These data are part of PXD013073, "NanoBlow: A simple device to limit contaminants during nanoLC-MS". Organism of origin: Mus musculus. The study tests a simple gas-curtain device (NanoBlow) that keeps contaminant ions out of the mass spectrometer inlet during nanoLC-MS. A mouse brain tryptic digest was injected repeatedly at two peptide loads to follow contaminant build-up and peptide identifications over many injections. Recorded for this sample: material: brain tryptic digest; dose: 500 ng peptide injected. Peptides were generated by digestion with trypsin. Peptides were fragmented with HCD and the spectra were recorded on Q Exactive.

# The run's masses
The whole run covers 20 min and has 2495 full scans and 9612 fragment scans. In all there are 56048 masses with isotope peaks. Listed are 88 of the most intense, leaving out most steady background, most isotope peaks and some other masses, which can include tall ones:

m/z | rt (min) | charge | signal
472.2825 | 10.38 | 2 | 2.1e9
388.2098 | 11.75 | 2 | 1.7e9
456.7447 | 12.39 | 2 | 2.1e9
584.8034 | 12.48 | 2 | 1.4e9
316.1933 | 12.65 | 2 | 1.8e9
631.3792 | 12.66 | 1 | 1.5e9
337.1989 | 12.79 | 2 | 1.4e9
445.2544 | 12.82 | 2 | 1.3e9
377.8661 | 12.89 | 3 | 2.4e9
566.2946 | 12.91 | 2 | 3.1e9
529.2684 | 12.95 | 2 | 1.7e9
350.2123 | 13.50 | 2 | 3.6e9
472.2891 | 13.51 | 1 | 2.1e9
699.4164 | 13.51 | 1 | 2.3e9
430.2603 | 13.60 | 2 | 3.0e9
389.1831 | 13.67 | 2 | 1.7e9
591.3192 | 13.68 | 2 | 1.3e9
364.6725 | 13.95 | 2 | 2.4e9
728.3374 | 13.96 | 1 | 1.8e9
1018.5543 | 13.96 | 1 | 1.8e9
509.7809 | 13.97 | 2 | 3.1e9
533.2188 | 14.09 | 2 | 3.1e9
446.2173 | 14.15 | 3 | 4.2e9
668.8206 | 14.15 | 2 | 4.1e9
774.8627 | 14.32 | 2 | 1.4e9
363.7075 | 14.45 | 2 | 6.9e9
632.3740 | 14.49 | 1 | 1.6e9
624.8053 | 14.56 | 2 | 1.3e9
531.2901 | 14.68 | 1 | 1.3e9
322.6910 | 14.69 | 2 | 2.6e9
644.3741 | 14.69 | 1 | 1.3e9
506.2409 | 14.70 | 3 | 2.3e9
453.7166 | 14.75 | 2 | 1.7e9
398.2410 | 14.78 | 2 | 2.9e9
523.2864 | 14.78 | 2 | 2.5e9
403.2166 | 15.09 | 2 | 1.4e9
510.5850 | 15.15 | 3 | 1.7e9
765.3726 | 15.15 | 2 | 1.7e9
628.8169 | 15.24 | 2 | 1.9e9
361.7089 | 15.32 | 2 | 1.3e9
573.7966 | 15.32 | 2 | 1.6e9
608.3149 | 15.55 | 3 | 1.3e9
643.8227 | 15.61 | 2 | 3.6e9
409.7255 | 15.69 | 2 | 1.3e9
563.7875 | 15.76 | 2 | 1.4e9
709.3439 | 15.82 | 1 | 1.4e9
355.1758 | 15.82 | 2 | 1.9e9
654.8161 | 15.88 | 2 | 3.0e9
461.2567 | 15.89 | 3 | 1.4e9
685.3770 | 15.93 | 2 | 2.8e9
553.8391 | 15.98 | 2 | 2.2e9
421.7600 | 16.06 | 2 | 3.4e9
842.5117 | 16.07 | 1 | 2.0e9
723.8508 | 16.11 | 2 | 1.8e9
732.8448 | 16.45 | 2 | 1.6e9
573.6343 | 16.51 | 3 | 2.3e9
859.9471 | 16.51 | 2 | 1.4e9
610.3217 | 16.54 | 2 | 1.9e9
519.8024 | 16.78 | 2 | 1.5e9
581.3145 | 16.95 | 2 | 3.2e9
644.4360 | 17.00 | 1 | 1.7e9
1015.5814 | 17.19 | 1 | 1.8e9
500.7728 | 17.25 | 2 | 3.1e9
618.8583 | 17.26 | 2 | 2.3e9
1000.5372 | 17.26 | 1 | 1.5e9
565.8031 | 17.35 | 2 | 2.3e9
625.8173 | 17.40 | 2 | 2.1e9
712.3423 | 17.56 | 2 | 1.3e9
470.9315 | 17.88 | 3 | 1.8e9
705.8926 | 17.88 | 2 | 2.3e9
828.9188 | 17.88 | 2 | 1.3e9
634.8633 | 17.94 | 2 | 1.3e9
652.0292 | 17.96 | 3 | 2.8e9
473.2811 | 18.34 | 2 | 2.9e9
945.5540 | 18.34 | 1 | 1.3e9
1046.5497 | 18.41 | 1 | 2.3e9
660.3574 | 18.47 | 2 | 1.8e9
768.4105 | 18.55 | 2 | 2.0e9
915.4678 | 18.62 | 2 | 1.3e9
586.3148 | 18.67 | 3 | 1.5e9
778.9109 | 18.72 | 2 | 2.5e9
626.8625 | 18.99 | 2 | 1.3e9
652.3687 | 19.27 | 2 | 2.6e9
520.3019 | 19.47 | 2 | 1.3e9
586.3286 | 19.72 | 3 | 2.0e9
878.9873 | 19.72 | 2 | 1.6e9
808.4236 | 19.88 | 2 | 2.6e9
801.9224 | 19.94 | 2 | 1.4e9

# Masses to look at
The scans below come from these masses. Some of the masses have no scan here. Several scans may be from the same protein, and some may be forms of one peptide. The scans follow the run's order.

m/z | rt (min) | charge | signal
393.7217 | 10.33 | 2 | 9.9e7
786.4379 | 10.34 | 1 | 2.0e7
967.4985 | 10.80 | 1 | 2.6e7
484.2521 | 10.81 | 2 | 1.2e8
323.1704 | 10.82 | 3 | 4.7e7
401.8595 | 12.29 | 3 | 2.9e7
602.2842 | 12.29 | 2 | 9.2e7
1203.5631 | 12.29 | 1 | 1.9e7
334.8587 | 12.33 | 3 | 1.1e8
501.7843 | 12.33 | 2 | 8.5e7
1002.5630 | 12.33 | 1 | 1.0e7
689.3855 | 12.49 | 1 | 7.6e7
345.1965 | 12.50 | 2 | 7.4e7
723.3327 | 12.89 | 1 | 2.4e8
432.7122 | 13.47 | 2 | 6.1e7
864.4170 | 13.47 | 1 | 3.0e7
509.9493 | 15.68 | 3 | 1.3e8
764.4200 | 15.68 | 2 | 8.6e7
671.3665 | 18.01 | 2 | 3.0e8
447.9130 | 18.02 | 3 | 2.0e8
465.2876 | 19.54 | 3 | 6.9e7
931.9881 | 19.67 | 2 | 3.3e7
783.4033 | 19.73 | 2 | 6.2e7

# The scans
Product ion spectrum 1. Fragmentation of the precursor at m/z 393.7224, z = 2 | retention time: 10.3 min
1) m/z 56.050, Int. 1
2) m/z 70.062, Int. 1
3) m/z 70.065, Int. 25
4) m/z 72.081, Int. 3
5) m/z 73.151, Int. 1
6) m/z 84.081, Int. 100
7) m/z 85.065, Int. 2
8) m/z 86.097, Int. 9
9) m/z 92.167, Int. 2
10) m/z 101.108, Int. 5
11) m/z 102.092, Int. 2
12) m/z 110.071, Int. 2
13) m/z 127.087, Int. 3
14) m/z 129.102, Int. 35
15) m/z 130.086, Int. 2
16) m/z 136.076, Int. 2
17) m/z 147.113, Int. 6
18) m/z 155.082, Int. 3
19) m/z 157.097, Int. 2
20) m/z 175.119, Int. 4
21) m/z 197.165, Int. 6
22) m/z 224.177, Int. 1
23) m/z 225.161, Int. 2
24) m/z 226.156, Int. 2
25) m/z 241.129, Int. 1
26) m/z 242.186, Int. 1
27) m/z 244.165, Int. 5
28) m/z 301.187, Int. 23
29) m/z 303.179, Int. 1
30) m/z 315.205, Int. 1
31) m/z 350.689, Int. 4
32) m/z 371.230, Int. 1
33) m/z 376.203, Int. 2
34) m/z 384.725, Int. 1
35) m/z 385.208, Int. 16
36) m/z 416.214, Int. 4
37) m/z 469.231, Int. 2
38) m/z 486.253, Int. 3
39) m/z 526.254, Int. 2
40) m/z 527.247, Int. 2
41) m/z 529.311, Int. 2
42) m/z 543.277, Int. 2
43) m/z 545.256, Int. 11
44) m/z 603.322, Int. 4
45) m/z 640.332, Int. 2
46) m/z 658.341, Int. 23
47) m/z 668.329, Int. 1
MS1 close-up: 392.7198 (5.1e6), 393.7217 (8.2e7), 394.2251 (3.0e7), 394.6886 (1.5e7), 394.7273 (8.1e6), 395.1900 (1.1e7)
ID: KLEDGPK
Confidence: firm, 99%
Protein: Elongation factor 1-alpha 1 (Eef1a1, P10126)
Ions assigned: immonium P at 70.065, immonium K-NH3 at 84.081, immonium L/I at 86.097, a1 at 101.108, internal GP-CO at 127.087, y1-H2O at 129.102, y1-NH3 at 130.086, y1 at 147.113, internal GP at 155.082, b2-H2O at 224.177, b2-NH3 at 225.161, y2-H2O at 226.156, b2 at 242.186, y2 at 244.165, y3 at 301.187, b3 at 371.230, precursor-NH3^2 at 385.208, y4 at 416.214, b4-NH3 at 469.231, b4 at 486.253, b5-NH3 at 526.254, y5-H2O at 527.247, b5 at 543.277, y5 at 545.256, b6 at 640.332, y6 at 658.341

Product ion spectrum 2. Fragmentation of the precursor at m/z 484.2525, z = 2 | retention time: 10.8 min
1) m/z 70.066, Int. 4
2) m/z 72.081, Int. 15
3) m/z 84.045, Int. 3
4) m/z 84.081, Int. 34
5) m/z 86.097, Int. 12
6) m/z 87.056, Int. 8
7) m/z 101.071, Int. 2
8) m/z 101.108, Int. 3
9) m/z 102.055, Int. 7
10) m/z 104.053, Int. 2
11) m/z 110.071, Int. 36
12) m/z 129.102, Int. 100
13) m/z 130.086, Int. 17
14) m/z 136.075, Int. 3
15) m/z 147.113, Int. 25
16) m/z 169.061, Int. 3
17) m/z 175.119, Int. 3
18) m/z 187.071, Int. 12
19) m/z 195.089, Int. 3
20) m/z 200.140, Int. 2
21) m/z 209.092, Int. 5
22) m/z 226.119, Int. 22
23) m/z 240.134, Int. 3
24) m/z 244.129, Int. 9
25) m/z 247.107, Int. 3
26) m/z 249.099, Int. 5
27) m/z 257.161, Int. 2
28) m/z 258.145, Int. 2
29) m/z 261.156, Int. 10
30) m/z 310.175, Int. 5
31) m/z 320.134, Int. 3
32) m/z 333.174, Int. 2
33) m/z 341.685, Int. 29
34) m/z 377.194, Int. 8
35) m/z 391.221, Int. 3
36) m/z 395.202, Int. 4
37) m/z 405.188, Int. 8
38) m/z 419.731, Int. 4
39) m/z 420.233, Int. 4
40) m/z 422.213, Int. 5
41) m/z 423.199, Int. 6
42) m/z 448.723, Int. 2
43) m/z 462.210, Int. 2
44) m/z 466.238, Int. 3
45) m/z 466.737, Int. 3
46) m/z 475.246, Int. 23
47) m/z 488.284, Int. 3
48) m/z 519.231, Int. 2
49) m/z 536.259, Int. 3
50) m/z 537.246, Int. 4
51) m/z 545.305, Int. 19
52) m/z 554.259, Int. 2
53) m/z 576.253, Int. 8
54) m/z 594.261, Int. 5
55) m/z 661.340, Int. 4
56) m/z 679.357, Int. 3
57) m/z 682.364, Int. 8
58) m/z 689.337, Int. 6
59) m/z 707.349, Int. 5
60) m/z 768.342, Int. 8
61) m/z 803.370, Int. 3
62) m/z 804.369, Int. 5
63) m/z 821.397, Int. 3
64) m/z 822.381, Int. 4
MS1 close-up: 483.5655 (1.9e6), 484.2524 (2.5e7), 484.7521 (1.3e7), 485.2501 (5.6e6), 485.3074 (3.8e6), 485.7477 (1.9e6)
ID: EGVHGGGLNK
Confidence: firm, 99%
Protein: Profilin-2 (Pfn2, Q9JJV2)
Ions assigned: immonium V at 72.081, immonium E-H2O at 84.045, immonium K-NH3 at 84.081, immonium L/I at 86.097, immonium N at 87.056, immonium K at 101.108, a1 at 102.055, immonium H at 110.071, y1-H2O at 129.102, y1-NH3 at 130.086, y1 at 147.113, b2-H2O at 169.061, b2 at 187.071, internal HG at 195.089, y2-NH3 at 244.129, a3 at 258.145, y2 at 261.156, y7-NH3^2 at 333.174, y7^2 at 341.685, y8^2 at 391.221, a4 at 395.202, b4-H2O at 405.188, y9^2 at 419.731, y9^2 iso1 at 420.233, b4 at 423.199, b5-H2O at 462.210, precursor-H2O^2 at 475.246, y5 at 488.284, b6-H2O at 519.231, b6 at 537.246, y6 at 545.305, b7-H2O at 576.253, b7 at 594.261, a8 at 679.357, y7 at 682.364, b8-H2O at 689.337, b8 at 707.349, b9-NH3 at 804.369, b9 at 821.397

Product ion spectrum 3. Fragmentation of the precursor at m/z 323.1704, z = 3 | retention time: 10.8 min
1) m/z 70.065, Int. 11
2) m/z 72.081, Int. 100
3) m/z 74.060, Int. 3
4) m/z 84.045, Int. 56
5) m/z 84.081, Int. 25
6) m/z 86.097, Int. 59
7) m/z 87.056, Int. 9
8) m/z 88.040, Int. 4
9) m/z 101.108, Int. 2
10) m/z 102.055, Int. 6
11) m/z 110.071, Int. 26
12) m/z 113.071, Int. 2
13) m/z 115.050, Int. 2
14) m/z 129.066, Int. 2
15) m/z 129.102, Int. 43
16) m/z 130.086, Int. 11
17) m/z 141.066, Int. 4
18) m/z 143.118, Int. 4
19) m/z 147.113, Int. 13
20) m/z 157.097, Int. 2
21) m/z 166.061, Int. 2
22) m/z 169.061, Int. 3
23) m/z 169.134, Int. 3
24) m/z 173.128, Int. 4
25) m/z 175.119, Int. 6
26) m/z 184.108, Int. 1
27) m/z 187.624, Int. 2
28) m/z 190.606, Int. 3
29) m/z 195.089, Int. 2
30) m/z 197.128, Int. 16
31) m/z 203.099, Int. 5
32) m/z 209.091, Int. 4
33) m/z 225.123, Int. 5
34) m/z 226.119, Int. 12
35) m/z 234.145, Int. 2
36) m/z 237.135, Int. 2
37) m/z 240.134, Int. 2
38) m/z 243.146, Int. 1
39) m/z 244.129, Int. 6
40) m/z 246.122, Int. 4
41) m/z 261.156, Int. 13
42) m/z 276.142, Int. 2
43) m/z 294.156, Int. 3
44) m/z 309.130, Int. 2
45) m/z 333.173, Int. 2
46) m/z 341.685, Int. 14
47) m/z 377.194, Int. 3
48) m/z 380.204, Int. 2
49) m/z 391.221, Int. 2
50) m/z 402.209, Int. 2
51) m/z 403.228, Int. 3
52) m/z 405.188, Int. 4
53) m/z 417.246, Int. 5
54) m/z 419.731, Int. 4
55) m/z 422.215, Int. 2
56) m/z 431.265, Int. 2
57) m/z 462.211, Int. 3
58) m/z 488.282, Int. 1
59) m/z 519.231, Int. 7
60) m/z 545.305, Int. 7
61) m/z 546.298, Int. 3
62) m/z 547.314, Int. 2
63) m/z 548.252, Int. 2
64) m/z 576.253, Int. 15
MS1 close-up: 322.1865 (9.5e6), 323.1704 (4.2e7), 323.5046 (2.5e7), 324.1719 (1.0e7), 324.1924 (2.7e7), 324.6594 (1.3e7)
Same neutral mass as scan 2, in a different charge state and at about the same time. The peaks in common include that scan's y1, y2, y5, y6, y7^2, y8^2 and y9^2.
ID: EGVHGGGLNK
Confidence: firm, 99%
Protein: Profilin-2 (Pfn2, Q9JJV2)
Ions assigned: immonium V at 72.081, y1^2 at 74.060, immonium E-H2O at 84.045, immonium K-NH3 at 84.081, immonium L/I at 86.097, immonium N at 87.056, immonium K at 101.108, a1 at 102.055, immonium H at 110.071, internal GG at 115.050, y1-H2O at 129.102, y1-NH3 at 130.086, y1 at 147.113, internal GV at 157.097, b2-H2O at 169.061, y3^2 at 187.624, internal HG at 195.089, b4-H2O^2 at 203.099, internal VH at 237.135, y2-H2O at 243.146, y2-NH3 at 244.129, y2 at 261.156, internal GVH at 294.156, internal HGGG at 309.130, y7-NH3^2 at 333.173, y7^2 at 341.685, y8^2 at 391.221, b4-H2O at 405.188, y9^2 at 419.731, y4 at 431.265, b5-H2O at 462.211, y5 at 488.282, b6-H2O at 519.231, y6 at 545.305, b7-H2O at 576.253

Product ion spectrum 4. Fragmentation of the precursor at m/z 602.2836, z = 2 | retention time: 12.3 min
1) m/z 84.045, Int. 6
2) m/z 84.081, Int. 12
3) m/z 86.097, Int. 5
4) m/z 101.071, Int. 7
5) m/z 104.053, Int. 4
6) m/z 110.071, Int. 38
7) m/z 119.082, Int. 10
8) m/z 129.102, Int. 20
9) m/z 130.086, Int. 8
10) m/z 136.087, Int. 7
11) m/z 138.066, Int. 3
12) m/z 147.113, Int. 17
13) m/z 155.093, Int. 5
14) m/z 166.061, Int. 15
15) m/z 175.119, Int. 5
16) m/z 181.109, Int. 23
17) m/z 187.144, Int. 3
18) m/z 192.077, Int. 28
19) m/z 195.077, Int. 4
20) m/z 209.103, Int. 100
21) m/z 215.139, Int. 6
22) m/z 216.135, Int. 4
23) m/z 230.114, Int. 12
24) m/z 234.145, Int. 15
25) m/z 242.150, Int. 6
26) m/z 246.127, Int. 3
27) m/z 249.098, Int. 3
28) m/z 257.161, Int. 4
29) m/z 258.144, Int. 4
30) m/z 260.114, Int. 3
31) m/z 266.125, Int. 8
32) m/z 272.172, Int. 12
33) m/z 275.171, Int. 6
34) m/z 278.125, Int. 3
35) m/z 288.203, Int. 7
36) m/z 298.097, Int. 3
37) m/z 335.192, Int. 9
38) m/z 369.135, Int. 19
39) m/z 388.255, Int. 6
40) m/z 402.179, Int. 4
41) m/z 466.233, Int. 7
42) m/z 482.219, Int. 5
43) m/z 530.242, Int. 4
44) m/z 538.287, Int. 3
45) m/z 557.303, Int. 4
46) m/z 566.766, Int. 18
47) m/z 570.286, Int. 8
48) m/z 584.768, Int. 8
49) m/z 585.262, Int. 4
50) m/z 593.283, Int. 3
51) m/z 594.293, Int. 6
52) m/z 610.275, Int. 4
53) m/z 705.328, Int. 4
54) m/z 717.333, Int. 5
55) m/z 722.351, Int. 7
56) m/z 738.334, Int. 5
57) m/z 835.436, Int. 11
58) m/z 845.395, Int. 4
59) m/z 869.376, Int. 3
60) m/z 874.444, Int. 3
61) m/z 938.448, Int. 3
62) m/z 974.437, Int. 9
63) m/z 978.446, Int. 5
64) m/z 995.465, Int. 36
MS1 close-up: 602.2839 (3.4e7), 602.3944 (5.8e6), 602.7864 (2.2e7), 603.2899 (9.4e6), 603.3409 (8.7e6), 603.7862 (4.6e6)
ID: AHC[+57.0215]IQQMTSK
Confidence: firm, 99%
Protein: Septin-5 (Septin5, Q9Z2Q6)
Ions assigned: immonium Q-NH3 at 84.045, immonium K-NH3 at 84.081, immonium L/I at 86.097, immonium Q at 101.071, immonium M at 104.053, immonium H at 110.071, y1-H2O at 129.102, y1-NH3 at 130.086, y1 at 147.113, a2 at 181.109, b2 at 209.103, y2-H2O at 216.135, y2 at 234.145, internal IQ at 242.150, internal HC[+57.0215] at 298.097, y3 at 335.192, b3 at 369.135, internal C[+57.0215]IQ at 402.179, y4 at 466.233, b4 at 482.219, internal C[+57.0215]IQQ at 530.242, y9^2 at 566.766, precursor-H2O^2 at 593.283, y5 at 594.293, b5 at 610.275, y6-NH3 at 705.328, y6 at 722.351, b6 at 738.334, y7 at 835.436, b7 at 869.376, y8-NH3 at 978.446, y8 at 995.465

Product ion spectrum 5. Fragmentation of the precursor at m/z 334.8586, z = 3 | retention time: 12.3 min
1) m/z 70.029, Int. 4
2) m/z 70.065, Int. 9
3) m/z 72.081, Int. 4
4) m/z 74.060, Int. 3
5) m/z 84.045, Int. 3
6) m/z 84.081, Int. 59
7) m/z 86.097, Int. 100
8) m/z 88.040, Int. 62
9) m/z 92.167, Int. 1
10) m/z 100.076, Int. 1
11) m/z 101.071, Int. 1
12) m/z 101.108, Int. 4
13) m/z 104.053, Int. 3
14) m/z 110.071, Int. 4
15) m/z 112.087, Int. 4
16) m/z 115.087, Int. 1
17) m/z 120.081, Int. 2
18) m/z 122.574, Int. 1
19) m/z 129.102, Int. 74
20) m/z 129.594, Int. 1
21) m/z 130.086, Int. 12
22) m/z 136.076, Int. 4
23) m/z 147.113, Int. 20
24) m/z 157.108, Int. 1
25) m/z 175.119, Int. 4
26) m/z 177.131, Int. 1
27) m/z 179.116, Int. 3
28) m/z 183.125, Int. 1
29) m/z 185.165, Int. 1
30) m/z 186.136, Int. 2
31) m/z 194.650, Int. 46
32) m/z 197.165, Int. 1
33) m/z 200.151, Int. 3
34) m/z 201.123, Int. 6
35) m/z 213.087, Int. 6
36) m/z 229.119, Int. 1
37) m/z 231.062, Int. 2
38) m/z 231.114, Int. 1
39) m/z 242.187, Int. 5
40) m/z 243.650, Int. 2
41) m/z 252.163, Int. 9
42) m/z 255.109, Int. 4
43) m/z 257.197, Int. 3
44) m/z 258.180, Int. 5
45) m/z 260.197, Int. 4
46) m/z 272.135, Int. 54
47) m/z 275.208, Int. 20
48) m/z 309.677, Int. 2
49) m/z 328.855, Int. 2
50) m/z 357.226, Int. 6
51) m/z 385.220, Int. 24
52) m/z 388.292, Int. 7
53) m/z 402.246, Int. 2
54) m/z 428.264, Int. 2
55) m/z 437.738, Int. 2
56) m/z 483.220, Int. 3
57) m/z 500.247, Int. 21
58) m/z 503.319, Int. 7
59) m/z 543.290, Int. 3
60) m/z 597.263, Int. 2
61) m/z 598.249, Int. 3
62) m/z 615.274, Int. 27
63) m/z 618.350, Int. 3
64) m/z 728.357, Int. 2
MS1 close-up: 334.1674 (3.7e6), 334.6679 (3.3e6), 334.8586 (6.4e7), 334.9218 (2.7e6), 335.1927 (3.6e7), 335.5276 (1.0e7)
ID: RDLDDLKK
Confidence: firm, 99%
Protein: Sodium/potassium-transporting ATPase subunit alpha-3 (Atp1a3, Q6PIC6)
Ions assigned: y1^2 at 74.060, immonium K-NH3 at 84.081, immonium L/I at 86.097, immonium D at 88.040, immonium K at 101.108, immonium R-NH3 at 112.087, y1-H2O at 129.102, y2-NH3^2 at 129.594, y1-NH3 at 130.086, y1 at 147.113, y3-NH3^2 at 186.136, y3^2 at 194.650, internal DL-CO at 201.123, internal DL at 229.119, internal DD at 231.062, internal LK at 242.187, y4-NH3^2 at 243.650, y4^2 at 252.163, b2-NH3 at 255.109, y2-H2O at 257.197, y2-NH3 at 258.180, b2 at 272.135, y2 at 275.208, y5^2 at 309.677, precursor-H2O^3 at 328.855, a3 at 357.226, b3 at 385.220, y3 at 388.292, b4-NH3 at 483.220, b4 at 500.247, y4 at 503.319, b5-H2O at 597.263, b5-NH3 at 598.249, b5 at 615.274, y5 at 618.350, b6 at 728.357

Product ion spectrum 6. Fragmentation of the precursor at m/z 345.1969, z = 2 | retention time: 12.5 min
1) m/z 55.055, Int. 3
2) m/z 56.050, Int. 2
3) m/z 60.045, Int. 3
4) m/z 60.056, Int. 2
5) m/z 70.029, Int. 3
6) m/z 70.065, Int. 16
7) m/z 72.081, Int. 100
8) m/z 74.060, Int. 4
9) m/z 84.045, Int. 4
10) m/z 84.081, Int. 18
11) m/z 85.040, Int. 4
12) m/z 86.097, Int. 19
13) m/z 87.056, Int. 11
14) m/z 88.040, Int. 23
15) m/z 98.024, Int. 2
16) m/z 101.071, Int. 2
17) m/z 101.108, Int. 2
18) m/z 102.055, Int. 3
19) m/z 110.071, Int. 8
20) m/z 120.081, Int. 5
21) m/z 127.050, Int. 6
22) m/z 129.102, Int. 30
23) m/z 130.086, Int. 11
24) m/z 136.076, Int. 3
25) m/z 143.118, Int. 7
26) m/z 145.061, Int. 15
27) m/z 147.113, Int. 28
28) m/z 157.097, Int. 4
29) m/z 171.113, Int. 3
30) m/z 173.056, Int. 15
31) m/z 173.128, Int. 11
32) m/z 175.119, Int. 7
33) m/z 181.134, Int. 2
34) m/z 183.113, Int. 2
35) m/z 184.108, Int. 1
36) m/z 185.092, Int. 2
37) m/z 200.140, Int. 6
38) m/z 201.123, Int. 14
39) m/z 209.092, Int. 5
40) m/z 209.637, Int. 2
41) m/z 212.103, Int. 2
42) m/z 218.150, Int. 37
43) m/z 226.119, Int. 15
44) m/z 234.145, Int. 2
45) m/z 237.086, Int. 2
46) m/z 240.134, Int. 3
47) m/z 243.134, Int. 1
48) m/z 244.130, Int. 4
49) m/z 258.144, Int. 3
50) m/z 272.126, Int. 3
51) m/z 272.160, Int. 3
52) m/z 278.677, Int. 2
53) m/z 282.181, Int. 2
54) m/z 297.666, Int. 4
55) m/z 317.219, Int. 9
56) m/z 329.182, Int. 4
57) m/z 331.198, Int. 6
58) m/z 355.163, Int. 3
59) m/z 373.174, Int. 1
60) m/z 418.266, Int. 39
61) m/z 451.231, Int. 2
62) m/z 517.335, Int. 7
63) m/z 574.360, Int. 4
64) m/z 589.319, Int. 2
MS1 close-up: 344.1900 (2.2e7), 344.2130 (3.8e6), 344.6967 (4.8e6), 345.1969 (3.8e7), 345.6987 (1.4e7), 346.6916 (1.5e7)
ID: DGVTVAK
Confidence: firm, 99%
Protein: 60 kDa heat shock protein, mitochondrial (Hspd1, P63038)
Ions assigned: immonium V at 72.081, immonium T at 74.060, immonium K-NH3 at 84.081, a1 at 88.040, immonium K at 101.108, y1-H2O at 129.102, y1-NH3 at 130.086, internal VA-CO at 143.118, a2 at 145.061, y1 at 147.113, internal GV at 157.097, internal VA at 171.113, b2 at 173.056, y2-H2O at 200.140, y2-NH3 at 201.123, y4^2 at 209.637, y2 at 218.150, internal GVT-H2O at 240.134, a3 at 244.130, internal GVT at 258.144, b3 at 272.126, internal TVA at 272.160, y6-H2O^2 at 278.677, y3 at 317.219, b4-H2O at 355.163, b4 at 373.174, y4 at 418.266, y5 at 517.335, y6 at 574.360

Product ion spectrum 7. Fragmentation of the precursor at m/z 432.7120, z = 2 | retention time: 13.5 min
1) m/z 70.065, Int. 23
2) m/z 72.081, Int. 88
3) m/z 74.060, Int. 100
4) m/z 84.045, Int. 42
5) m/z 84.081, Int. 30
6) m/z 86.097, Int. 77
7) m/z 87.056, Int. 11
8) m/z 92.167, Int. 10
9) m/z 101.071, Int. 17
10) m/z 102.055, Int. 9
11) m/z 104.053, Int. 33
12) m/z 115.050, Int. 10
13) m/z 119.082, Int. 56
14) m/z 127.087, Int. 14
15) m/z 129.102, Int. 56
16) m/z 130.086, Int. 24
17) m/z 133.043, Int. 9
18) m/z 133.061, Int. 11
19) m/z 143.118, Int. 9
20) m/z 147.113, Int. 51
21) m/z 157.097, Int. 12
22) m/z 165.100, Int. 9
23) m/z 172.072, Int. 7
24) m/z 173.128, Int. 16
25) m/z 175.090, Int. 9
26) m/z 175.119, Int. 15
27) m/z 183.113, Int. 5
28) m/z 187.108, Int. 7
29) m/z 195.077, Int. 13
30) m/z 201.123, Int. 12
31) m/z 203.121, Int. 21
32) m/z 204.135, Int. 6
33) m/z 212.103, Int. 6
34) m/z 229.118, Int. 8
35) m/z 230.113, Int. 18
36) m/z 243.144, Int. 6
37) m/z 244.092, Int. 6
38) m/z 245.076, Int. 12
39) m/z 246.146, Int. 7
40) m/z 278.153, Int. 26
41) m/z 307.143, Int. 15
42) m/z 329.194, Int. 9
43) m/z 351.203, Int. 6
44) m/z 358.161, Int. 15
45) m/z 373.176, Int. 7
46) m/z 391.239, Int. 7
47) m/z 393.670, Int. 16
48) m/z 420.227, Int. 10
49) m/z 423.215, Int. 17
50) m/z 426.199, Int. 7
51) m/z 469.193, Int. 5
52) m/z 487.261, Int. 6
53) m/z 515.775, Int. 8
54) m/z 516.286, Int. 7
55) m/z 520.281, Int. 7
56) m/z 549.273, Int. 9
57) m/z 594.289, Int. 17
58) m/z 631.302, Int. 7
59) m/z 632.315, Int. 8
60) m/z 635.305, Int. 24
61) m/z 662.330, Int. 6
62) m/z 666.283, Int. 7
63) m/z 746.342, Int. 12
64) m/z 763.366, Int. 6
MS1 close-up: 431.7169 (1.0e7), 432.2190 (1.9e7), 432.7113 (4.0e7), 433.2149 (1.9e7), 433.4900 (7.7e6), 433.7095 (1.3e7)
ID: TQDELMK
Confidence: firm, 99%
Protein: Band 4.1-like protein 3 (Epb41l3, Q9WV92)
Ions assigned: a1 at 74.060, immonium E-H2O at 84.045, immonium K-NH3 at 84.081, immonium L/I at 86.097, immonium Q at 101.071, immonium E at 102.055, immonium M at 104.053, y1-H2O at 129.102, y1-NH3 at 130.086, y1 at 147.113, b2-H2O at 212.103, b2 at 230.113, y2 at 278.153, internal DEL at 358.161, y3 at 391.239, y4 at 520.281, y5 at 635.305, y6-NH3 at 746.342, y6 at 763.366

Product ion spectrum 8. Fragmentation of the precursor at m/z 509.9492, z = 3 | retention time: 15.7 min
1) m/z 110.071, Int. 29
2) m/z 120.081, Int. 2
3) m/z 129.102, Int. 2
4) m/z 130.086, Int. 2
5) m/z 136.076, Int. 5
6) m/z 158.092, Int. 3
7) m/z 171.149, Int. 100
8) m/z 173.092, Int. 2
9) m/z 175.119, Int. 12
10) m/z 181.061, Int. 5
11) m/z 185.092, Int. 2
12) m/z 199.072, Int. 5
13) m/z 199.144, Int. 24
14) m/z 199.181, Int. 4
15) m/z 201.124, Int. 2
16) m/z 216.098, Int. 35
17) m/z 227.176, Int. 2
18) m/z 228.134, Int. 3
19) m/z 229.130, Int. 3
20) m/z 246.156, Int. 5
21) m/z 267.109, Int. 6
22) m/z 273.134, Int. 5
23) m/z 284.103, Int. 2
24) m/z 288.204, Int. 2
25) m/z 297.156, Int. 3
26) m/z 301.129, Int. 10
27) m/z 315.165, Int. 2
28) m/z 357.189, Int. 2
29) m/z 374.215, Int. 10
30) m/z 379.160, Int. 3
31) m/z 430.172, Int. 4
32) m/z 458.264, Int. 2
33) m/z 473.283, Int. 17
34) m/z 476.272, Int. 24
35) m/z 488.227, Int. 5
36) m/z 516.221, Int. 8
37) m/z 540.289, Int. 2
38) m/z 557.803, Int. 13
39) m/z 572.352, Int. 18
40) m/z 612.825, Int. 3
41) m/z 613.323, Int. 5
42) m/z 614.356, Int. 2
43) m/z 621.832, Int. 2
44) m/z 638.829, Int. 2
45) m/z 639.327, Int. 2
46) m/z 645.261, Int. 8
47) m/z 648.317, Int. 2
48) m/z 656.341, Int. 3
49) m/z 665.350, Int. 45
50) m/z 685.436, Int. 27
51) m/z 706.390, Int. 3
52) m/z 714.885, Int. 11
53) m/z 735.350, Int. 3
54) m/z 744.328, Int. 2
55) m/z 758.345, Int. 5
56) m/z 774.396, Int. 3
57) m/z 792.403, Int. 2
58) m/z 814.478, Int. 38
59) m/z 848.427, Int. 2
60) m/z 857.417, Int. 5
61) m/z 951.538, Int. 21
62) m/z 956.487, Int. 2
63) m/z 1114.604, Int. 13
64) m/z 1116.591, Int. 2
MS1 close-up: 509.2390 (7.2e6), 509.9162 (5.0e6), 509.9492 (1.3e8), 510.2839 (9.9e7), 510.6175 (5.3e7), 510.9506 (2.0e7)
ID: VVSQYHELVVQAR
Confidence: firm, 99%
Protein: MICOS complex subunit Mic60 (Immt, Q8CAQ8)
Ions assigned: immonium H at 110.071, immonium Y at 136.076, y1-NH3 at 158.092, a2 at 171.149, y1 at 175.119, b2 at 199.144, internal SQ at 216.098, internal VQ at 228.134, y2-NH3 at 229.130, y2 at 246.156, internal HE at 267.109, internal YH-CO at 273.134, internal VSQ-H2O at 297.156, internal YH at 301.129, internal VSQ at 315.165, y3-NH3 at 357.189, y3 at 374.215, internal SQY at 379.160, internal YHE at 430.172, y4 at 473.283, y8^2 at 476.272, internal SQYH at 516.221, y9^2 at 557.803, y5 at 572.352, y10-H2O^2 at 612.825, y10-NH3^2 at 613.323, y10^2 at 621.832, y11-H2O^2 at 656.341, y11^2 at 665.350, y6 at 685.436, y12^2 at 714.885, y7 at 814.478, y8 at 951.538, b8 at 956.487, y9 at 1114.604

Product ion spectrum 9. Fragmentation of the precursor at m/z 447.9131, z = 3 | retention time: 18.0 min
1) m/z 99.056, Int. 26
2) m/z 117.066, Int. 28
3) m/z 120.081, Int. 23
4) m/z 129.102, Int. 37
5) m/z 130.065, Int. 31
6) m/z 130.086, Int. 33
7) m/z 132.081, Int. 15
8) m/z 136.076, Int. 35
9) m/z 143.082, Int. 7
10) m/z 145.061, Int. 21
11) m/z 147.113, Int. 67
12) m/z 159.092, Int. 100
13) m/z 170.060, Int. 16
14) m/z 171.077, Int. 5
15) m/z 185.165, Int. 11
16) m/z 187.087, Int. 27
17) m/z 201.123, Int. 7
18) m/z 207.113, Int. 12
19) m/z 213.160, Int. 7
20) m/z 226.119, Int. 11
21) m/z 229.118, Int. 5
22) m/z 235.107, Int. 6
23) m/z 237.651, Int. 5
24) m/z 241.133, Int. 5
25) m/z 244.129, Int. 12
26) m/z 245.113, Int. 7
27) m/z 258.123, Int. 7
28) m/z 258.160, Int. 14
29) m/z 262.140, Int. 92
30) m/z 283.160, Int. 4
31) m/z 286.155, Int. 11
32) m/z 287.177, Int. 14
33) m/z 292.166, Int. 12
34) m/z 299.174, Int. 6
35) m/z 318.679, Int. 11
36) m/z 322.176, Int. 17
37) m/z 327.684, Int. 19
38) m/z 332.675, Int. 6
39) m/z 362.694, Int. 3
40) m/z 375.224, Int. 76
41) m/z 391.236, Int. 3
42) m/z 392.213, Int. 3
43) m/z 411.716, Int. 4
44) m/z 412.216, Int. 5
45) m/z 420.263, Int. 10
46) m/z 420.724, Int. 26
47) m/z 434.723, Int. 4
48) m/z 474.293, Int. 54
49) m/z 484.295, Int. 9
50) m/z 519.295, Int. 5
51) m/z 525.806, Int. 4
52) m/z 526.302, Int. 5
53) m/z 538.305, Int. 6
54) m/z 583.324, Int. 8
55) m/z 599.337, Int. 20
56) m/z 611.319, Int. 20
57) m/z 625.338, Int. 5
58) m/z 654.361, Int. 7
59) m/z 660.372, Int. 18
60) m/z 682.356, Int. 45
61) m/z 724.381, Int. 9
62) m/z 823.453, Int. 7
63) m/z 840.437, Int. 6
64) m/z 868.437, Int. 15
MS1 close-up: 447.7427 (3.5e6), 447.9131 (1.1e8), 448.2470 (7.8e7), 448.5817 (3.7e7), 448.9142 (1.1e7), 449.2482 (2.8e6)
ID: GSFK[+28.0313]YAWVLDK
Confidence: good, 85%
Protein: Elongation factor 1-alpha 1 (Eef1a1, P10126) (or a close relative)
Ions assigned: a2 at 117.066, immonium F at 120.081, y1-H2O at 129.102, y1-NH3 at 130.086, immonium Y at 136.076, b2 at 145.061, y1 at 147.113, immonium W at 159.092, internal VL-CO at 185.165, internal LD-CO at 201.123, internal SF-CO at 207.113, internal VL at 213.160, internal LD at 229.118, internal SF at 235.107, y4^2 at 237.651, y2-H2O at 244.129, y2-NH3 at 245.113, internal AW at 258.123, internal WV-CO at 258.160, y2 at 262.140, internal WV at 286.155, y5-NH3^2 at 322.176, b6-H2O^2 at 332.675, y3 at 375.224, internal SFK[+28.0313] at 391.236, b7^2 at 434.723, y4 at 474.293, y8^2 at 525.806, internal FK[+28.0313]YA at 538.305, a5 at 583.324, y9^2 at 599.337, b5 at 611.319, a6 at 654.361, y5 at 660.372, b6 at 682.356, a7 at 840.437, b7 at 868.437

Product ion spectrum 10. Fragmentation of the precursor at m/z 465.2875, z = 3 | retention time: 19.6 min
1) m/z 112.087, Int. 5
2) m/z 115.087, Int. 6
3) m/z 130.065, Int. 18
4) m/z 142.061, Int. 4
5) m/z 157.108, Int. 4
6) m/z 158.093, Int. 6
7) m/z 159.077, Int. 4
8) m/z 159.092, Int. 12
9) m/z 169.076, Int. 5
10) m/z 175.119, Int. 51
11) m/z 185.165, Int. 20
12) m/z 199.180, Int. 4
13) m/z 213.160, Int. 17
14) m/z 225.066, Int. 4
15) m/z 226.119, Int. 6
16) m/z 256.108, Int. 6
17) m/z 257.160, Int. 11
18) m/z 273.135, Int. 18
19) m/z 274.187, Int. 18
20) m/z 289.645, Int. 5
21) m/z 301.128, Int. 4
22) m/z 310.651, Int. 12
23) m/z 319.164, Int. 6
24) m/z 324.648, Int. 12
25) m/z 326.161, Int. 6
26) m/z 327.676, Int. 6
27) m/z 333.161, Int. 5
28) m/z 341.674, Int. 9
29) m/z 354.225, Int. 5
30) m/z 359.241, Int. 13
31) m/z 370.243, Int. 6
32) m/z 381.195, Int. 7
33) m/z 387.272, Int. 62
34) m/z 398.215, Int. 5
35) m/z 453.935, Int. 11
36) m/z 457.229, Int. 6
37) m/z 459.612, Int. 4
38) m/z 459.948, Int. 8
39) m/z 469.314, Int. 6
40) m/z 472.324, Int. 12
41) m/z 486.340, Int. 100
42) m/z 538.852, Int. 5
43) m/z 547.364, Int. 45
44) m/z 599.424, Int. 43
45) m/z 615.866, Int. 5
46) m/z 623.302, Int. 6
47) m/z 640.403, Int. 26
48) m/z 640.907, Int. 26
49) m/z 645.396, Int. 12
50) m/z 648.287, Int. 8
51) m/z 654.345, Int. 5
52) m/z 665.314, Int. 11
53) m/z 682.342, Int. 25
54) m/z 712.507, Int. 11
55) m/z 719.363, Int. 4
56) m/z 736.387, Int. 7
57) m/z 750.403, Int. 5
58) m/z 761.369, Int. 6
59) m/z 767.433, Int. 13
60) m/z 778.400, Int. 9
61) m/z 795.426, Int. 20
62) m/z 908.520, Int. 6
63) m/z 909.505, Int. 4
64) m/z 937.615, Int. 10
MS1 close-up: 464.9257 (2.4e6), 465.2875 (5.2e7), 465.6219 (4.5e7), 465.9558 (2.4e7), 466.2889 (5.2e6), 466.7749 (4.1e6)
ID: NWRPQLLVLVR
Confidence: firm, 99%
Protein: Solute carrier family 12 member 5 (Slc12a5, Q91V14)
Ions assigned: immonium R-NH3 at 112.087, y1-H2O at 157.108, y1-NH3 at 158.093, immonium W at 159.092, y1 at 175.119, internal LV-CO at 185.165, internal LV at 213.160, internal PQ at 226.119, y2-NH3 at 257.160, a2 at 273.135, y2 at 274.187, b2 at 301.128, b5-NH3^2 at 333.161, b5^2 at 341.674, y3-NH3 at 370.243, y3 at 387.272, b6^2 at 398.215, b3 at 457.229, precursor-NH3^3 at 459.612, y8^2 at 469.314, y4 at 486.340, y9-NH3^2 at 538.852, y9^2 at 547.364, y5 at 599.424, y10^2 at 640.403, y10^2 iso1 at 640.907, a5 at 654.345, b5-NH3 at 665.314, b5 at 682.342, y6 at 712.507, a6 at 767.433, b6-NH3 at 778.400, b6 at 795.426, y8 at 937.615

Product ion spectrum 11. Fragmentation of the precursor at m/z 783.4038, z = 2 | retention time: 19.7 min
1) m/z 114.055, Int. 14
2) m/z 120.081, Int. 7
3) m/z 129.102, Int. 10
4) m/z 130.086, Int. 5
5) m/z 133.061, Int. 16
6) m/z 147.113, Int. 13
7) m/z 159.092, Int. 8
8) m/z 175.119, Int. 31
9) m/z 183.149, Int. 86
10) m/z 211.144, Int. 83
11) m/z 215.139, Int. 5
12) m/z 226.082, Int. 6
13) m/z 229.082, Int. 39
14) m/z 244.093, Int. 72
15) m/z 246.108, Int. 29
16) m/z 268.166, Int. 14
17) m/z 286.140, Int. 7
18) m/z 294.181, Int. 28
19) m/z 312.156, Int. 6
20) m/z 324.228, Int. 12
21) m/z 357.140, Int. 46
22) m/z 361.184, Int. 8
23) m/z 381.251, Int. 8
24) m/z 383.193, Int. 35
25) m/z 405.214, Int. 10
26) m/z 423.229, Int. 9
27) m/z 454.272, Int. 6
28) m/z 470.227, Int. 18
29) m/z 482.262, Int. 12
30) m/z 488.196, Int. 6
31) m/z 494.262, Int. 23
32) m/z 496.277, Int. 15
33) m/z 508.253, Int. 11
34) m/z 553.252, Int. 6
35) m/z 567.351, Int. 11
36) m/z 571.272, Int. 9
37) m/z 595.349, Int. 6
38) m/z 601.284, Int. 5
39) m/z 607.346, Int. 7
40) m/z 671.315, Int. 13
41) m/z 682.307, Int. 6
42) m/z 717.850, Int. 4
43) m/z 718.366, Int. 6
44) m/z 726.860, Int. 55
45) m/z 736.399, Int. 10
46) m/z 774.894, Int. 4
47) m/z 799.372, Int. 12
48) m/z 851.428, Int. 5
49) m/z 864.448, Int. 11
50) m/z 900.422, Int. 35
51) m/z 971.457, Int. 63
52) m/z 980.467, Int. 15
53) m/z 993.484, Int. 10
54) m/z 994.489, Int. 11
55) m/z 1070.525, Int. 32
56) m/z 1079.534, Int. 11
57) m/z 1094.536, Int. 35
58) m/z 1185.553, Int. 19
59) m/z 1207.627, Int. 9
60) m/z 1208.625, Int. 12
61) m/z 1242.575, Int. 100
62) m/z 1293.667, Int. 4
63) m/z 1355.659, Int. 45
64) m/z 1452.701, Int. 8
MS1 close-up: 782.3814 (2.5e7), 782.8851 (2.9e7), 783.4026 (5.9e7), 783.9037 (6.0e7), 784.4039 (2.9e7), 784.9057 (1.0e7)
ID: LPIGDVATQYFADR
Confidence: firm, 99%
Protein: T-complex protein 1 subunit eta (Cct7, P80313)
Ions assigned: immonium F at 120.081, y1 at 175.119, a2 at 183.149, b2 at 211.144, internal PIG at 268.166, internal IGD at 286.140, b3 at 324.228, y3 at 361.184, b4 at 381.251, internal PIGD at 383.193, internal PIGDV at 482.262, b5 at 496.277, y4 at 508.253, a6 at 567.351, b6 at 595.349, y5 at 671.315, y13-H2O^2 at 717.850, y13^2 at 726.860, precursor-NH3^2 at 774.894, y6 at 799.372, y7 at 900.422, y8 at 971.457, y9 at 1070.525, y10 at 1185.553, y11 at 1242.575, y12 at 1355.659, y13 at 1452.701

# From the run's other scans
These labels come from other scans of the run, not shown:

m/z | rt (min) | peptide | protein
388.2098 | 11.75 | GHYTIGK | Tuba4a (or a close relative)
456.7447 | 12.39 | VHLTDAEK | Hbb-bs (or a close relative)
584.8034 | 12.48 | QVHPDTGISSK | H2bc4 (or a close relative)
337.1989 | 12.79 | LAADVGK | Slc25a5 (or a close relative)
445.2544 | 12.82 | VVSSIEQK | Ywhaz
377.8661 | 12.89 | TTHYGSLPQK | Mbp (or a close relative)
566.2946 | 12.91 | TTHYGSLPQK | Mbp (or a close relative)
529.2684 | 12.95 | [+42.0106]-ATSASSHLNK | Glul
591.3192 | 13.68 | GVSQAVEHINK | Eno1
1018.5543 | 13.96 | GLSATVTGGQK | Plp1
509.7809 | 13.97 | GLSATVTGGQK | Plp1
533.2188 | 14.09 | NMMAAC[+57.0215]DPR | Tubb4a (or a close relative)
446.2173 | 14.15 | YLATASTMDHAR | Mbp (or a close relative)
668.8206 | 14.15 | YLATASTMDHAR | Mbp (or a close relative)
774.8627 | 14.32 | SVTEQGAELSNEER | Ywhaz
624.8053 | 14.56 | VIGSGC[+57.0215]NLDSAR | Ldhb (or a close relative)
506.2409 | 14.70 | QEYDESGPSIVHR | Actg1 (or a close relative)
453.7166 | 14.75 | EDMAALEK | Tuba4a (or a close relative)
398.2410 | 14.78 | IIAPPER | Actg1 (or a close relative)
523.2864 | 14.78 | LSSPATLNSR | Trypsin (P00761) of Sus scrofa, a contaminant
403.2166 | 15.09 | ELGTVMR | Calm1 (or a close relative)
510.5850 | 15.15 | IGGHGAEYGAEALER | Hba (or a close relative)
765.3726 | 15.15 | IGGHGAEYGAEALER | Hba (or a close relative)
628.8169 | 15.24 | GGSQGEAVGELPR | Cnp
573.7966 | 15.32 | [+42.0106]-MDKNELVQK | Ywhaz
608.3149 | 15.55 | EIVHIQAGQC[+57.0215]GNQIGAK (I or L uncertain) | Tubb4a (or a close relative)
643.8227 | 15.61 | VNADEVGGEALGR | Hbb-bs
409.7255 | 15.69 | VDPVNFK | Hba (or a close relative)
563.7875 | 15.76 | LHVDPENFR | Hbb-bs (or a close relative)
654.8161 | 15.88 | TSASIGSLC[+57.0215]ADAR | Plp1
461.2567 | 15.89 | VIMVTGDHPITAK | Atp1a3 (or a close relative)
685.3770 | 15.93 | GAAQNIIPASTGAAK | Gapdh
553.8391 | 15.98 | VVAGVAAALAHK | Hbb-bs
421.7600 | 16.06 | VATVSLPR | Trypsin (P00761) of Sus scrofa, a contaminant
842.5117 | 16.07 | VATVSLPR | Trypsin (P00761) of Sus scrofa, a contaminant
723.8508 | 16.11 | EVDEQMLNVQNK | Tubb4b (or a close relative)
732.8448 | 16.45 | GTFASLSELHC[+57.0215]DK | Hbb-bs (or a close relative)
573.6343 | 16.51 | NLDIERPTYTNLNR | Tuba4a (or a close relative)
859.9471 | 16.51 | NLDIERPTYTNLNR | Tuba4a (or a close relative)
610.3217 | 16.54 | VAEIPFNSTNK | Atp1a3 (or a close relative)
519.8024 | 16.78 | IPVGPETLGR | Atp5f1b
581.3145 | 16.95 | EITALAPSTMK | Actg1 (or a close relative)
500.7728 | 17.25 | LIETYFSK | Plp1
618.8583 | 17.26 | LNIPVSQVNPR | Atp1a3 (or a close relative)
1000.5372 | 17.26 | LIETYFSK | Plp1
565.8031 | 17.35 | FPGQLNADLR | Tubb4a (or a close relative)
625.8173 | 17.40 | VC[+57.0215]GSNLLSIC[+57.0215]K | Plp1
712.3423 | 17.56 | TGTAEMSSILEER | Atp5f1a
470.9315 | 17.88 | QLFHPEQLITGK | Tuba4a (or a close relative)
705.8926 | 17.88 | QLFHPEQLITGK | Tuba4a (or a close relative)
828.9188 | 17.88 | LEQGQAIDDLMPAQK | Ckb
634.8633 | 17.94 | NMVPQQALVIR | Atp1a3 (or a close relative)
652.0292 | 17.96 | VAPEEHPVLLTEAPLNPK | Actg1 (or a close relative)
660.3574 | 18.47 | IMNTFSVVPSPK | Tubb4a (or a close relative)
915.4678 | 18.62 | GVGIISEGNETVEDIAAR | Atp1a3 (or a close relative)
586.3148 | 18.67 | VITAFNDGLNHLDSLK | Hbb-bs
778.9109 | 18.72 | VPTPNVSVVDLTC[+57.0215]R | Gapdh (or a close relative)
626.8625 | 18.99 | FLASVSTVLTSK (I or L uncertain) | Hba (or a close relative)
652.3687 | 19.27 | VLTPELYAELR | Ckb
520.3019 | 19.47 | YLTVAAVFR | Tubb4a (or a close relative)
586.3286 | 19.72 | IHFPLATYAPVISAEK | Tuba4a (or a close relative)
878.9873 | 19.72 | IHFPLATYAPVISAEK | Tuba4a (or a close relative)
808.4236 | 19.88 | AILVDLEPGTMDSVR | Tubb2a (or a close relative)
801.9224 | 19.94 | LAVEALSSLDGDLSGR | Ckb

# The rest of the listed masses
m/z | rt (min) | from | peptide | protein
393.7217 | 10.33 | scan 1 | KLEDGPK | Eef1a1
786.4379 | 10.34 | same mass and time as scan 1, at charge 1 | KLEDGPK | Eef1a1
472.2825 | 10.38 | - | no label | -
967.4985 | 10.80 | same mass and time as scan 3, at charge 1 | EGVHGGGLNK | Pfn2
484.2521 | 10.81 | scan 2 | EGVHGGGLNK | Pfn2
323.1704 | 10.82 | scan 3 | EGVHGGGLNK | Pfn2
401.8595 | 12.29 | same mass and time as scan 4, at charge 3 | AHC[+57.0215]IQQMTSK | Septin5
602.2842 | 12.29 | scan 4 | AHC[+57.0215]IQQMTSK | Septin5
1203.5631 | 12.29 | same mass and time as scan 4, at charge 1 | AHC[+57.0215]IQQMTSK | Septin5
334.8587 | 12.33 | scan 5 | RDLDDLKK | Atp1a3
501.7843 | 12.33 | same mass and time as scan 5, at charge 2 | RDLDDLKK | Atp1a3
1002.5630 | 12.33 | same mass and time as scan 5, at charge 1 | RDLDDLKK | Atp1a3
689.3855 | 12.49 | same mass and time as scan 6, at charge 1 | DGVTVAK | Hspd1
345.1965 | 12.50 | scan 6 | DGVTVAK | Hspd1
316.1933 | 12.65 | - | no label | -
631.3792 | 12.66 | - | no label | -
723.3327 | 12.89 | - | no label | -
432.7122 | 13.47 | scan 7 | TQDELMK | Epb41l3
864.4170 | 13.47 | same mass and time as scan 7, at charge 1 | TQDELMK | Epb41l3
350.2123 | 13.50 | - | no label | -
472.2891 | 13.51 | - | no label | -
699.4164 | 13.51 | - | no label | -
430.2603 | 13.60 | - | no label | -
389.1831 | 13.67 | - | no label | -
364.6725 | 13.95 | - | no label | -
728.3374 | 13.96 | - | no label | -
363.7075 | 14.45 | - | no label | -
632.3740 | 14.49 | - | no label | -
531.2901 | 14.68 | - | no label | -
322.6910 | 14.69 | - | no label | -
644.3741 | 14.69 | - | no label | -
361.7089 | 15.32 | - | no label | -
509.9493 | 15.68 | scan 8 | VVSQYHELVVQAR | Immt
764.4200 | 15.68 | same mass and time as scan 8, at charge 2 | VVSQYHELVVQAR | Immt
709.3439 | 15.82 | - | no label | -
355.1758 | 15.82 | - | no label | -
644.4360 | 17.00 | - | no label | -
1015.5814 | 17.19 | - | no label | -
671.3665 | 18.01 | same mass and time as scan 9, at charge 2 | GSFK[+28.0313]YAWVLDK | Eef1a1 (or a close relative)
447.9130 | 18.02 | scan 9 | GSFK[+28.0313]YAWVLDK | Eef1a1 (or a close relative)
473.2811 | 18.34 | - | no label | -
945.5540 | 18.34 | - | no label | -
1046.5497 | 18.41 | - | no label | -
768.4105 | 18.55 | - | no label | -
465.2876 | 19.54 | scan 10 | NWRPQLLVLVR | Slc12a5
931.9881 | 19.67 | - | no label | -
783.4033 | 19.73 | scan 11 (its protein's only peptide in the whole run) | LPIGDVATQYFADR | Cct7 (rests on one peptide)

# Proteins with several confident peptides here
- Scans 1 and 9: 2 peptides of Elongation factor 1-alpha 1 (Eef1a1, P10126). These scans cover residues 52-62 and 386-392 of its 462 residues. 1 of the peptides could also come from a close relative.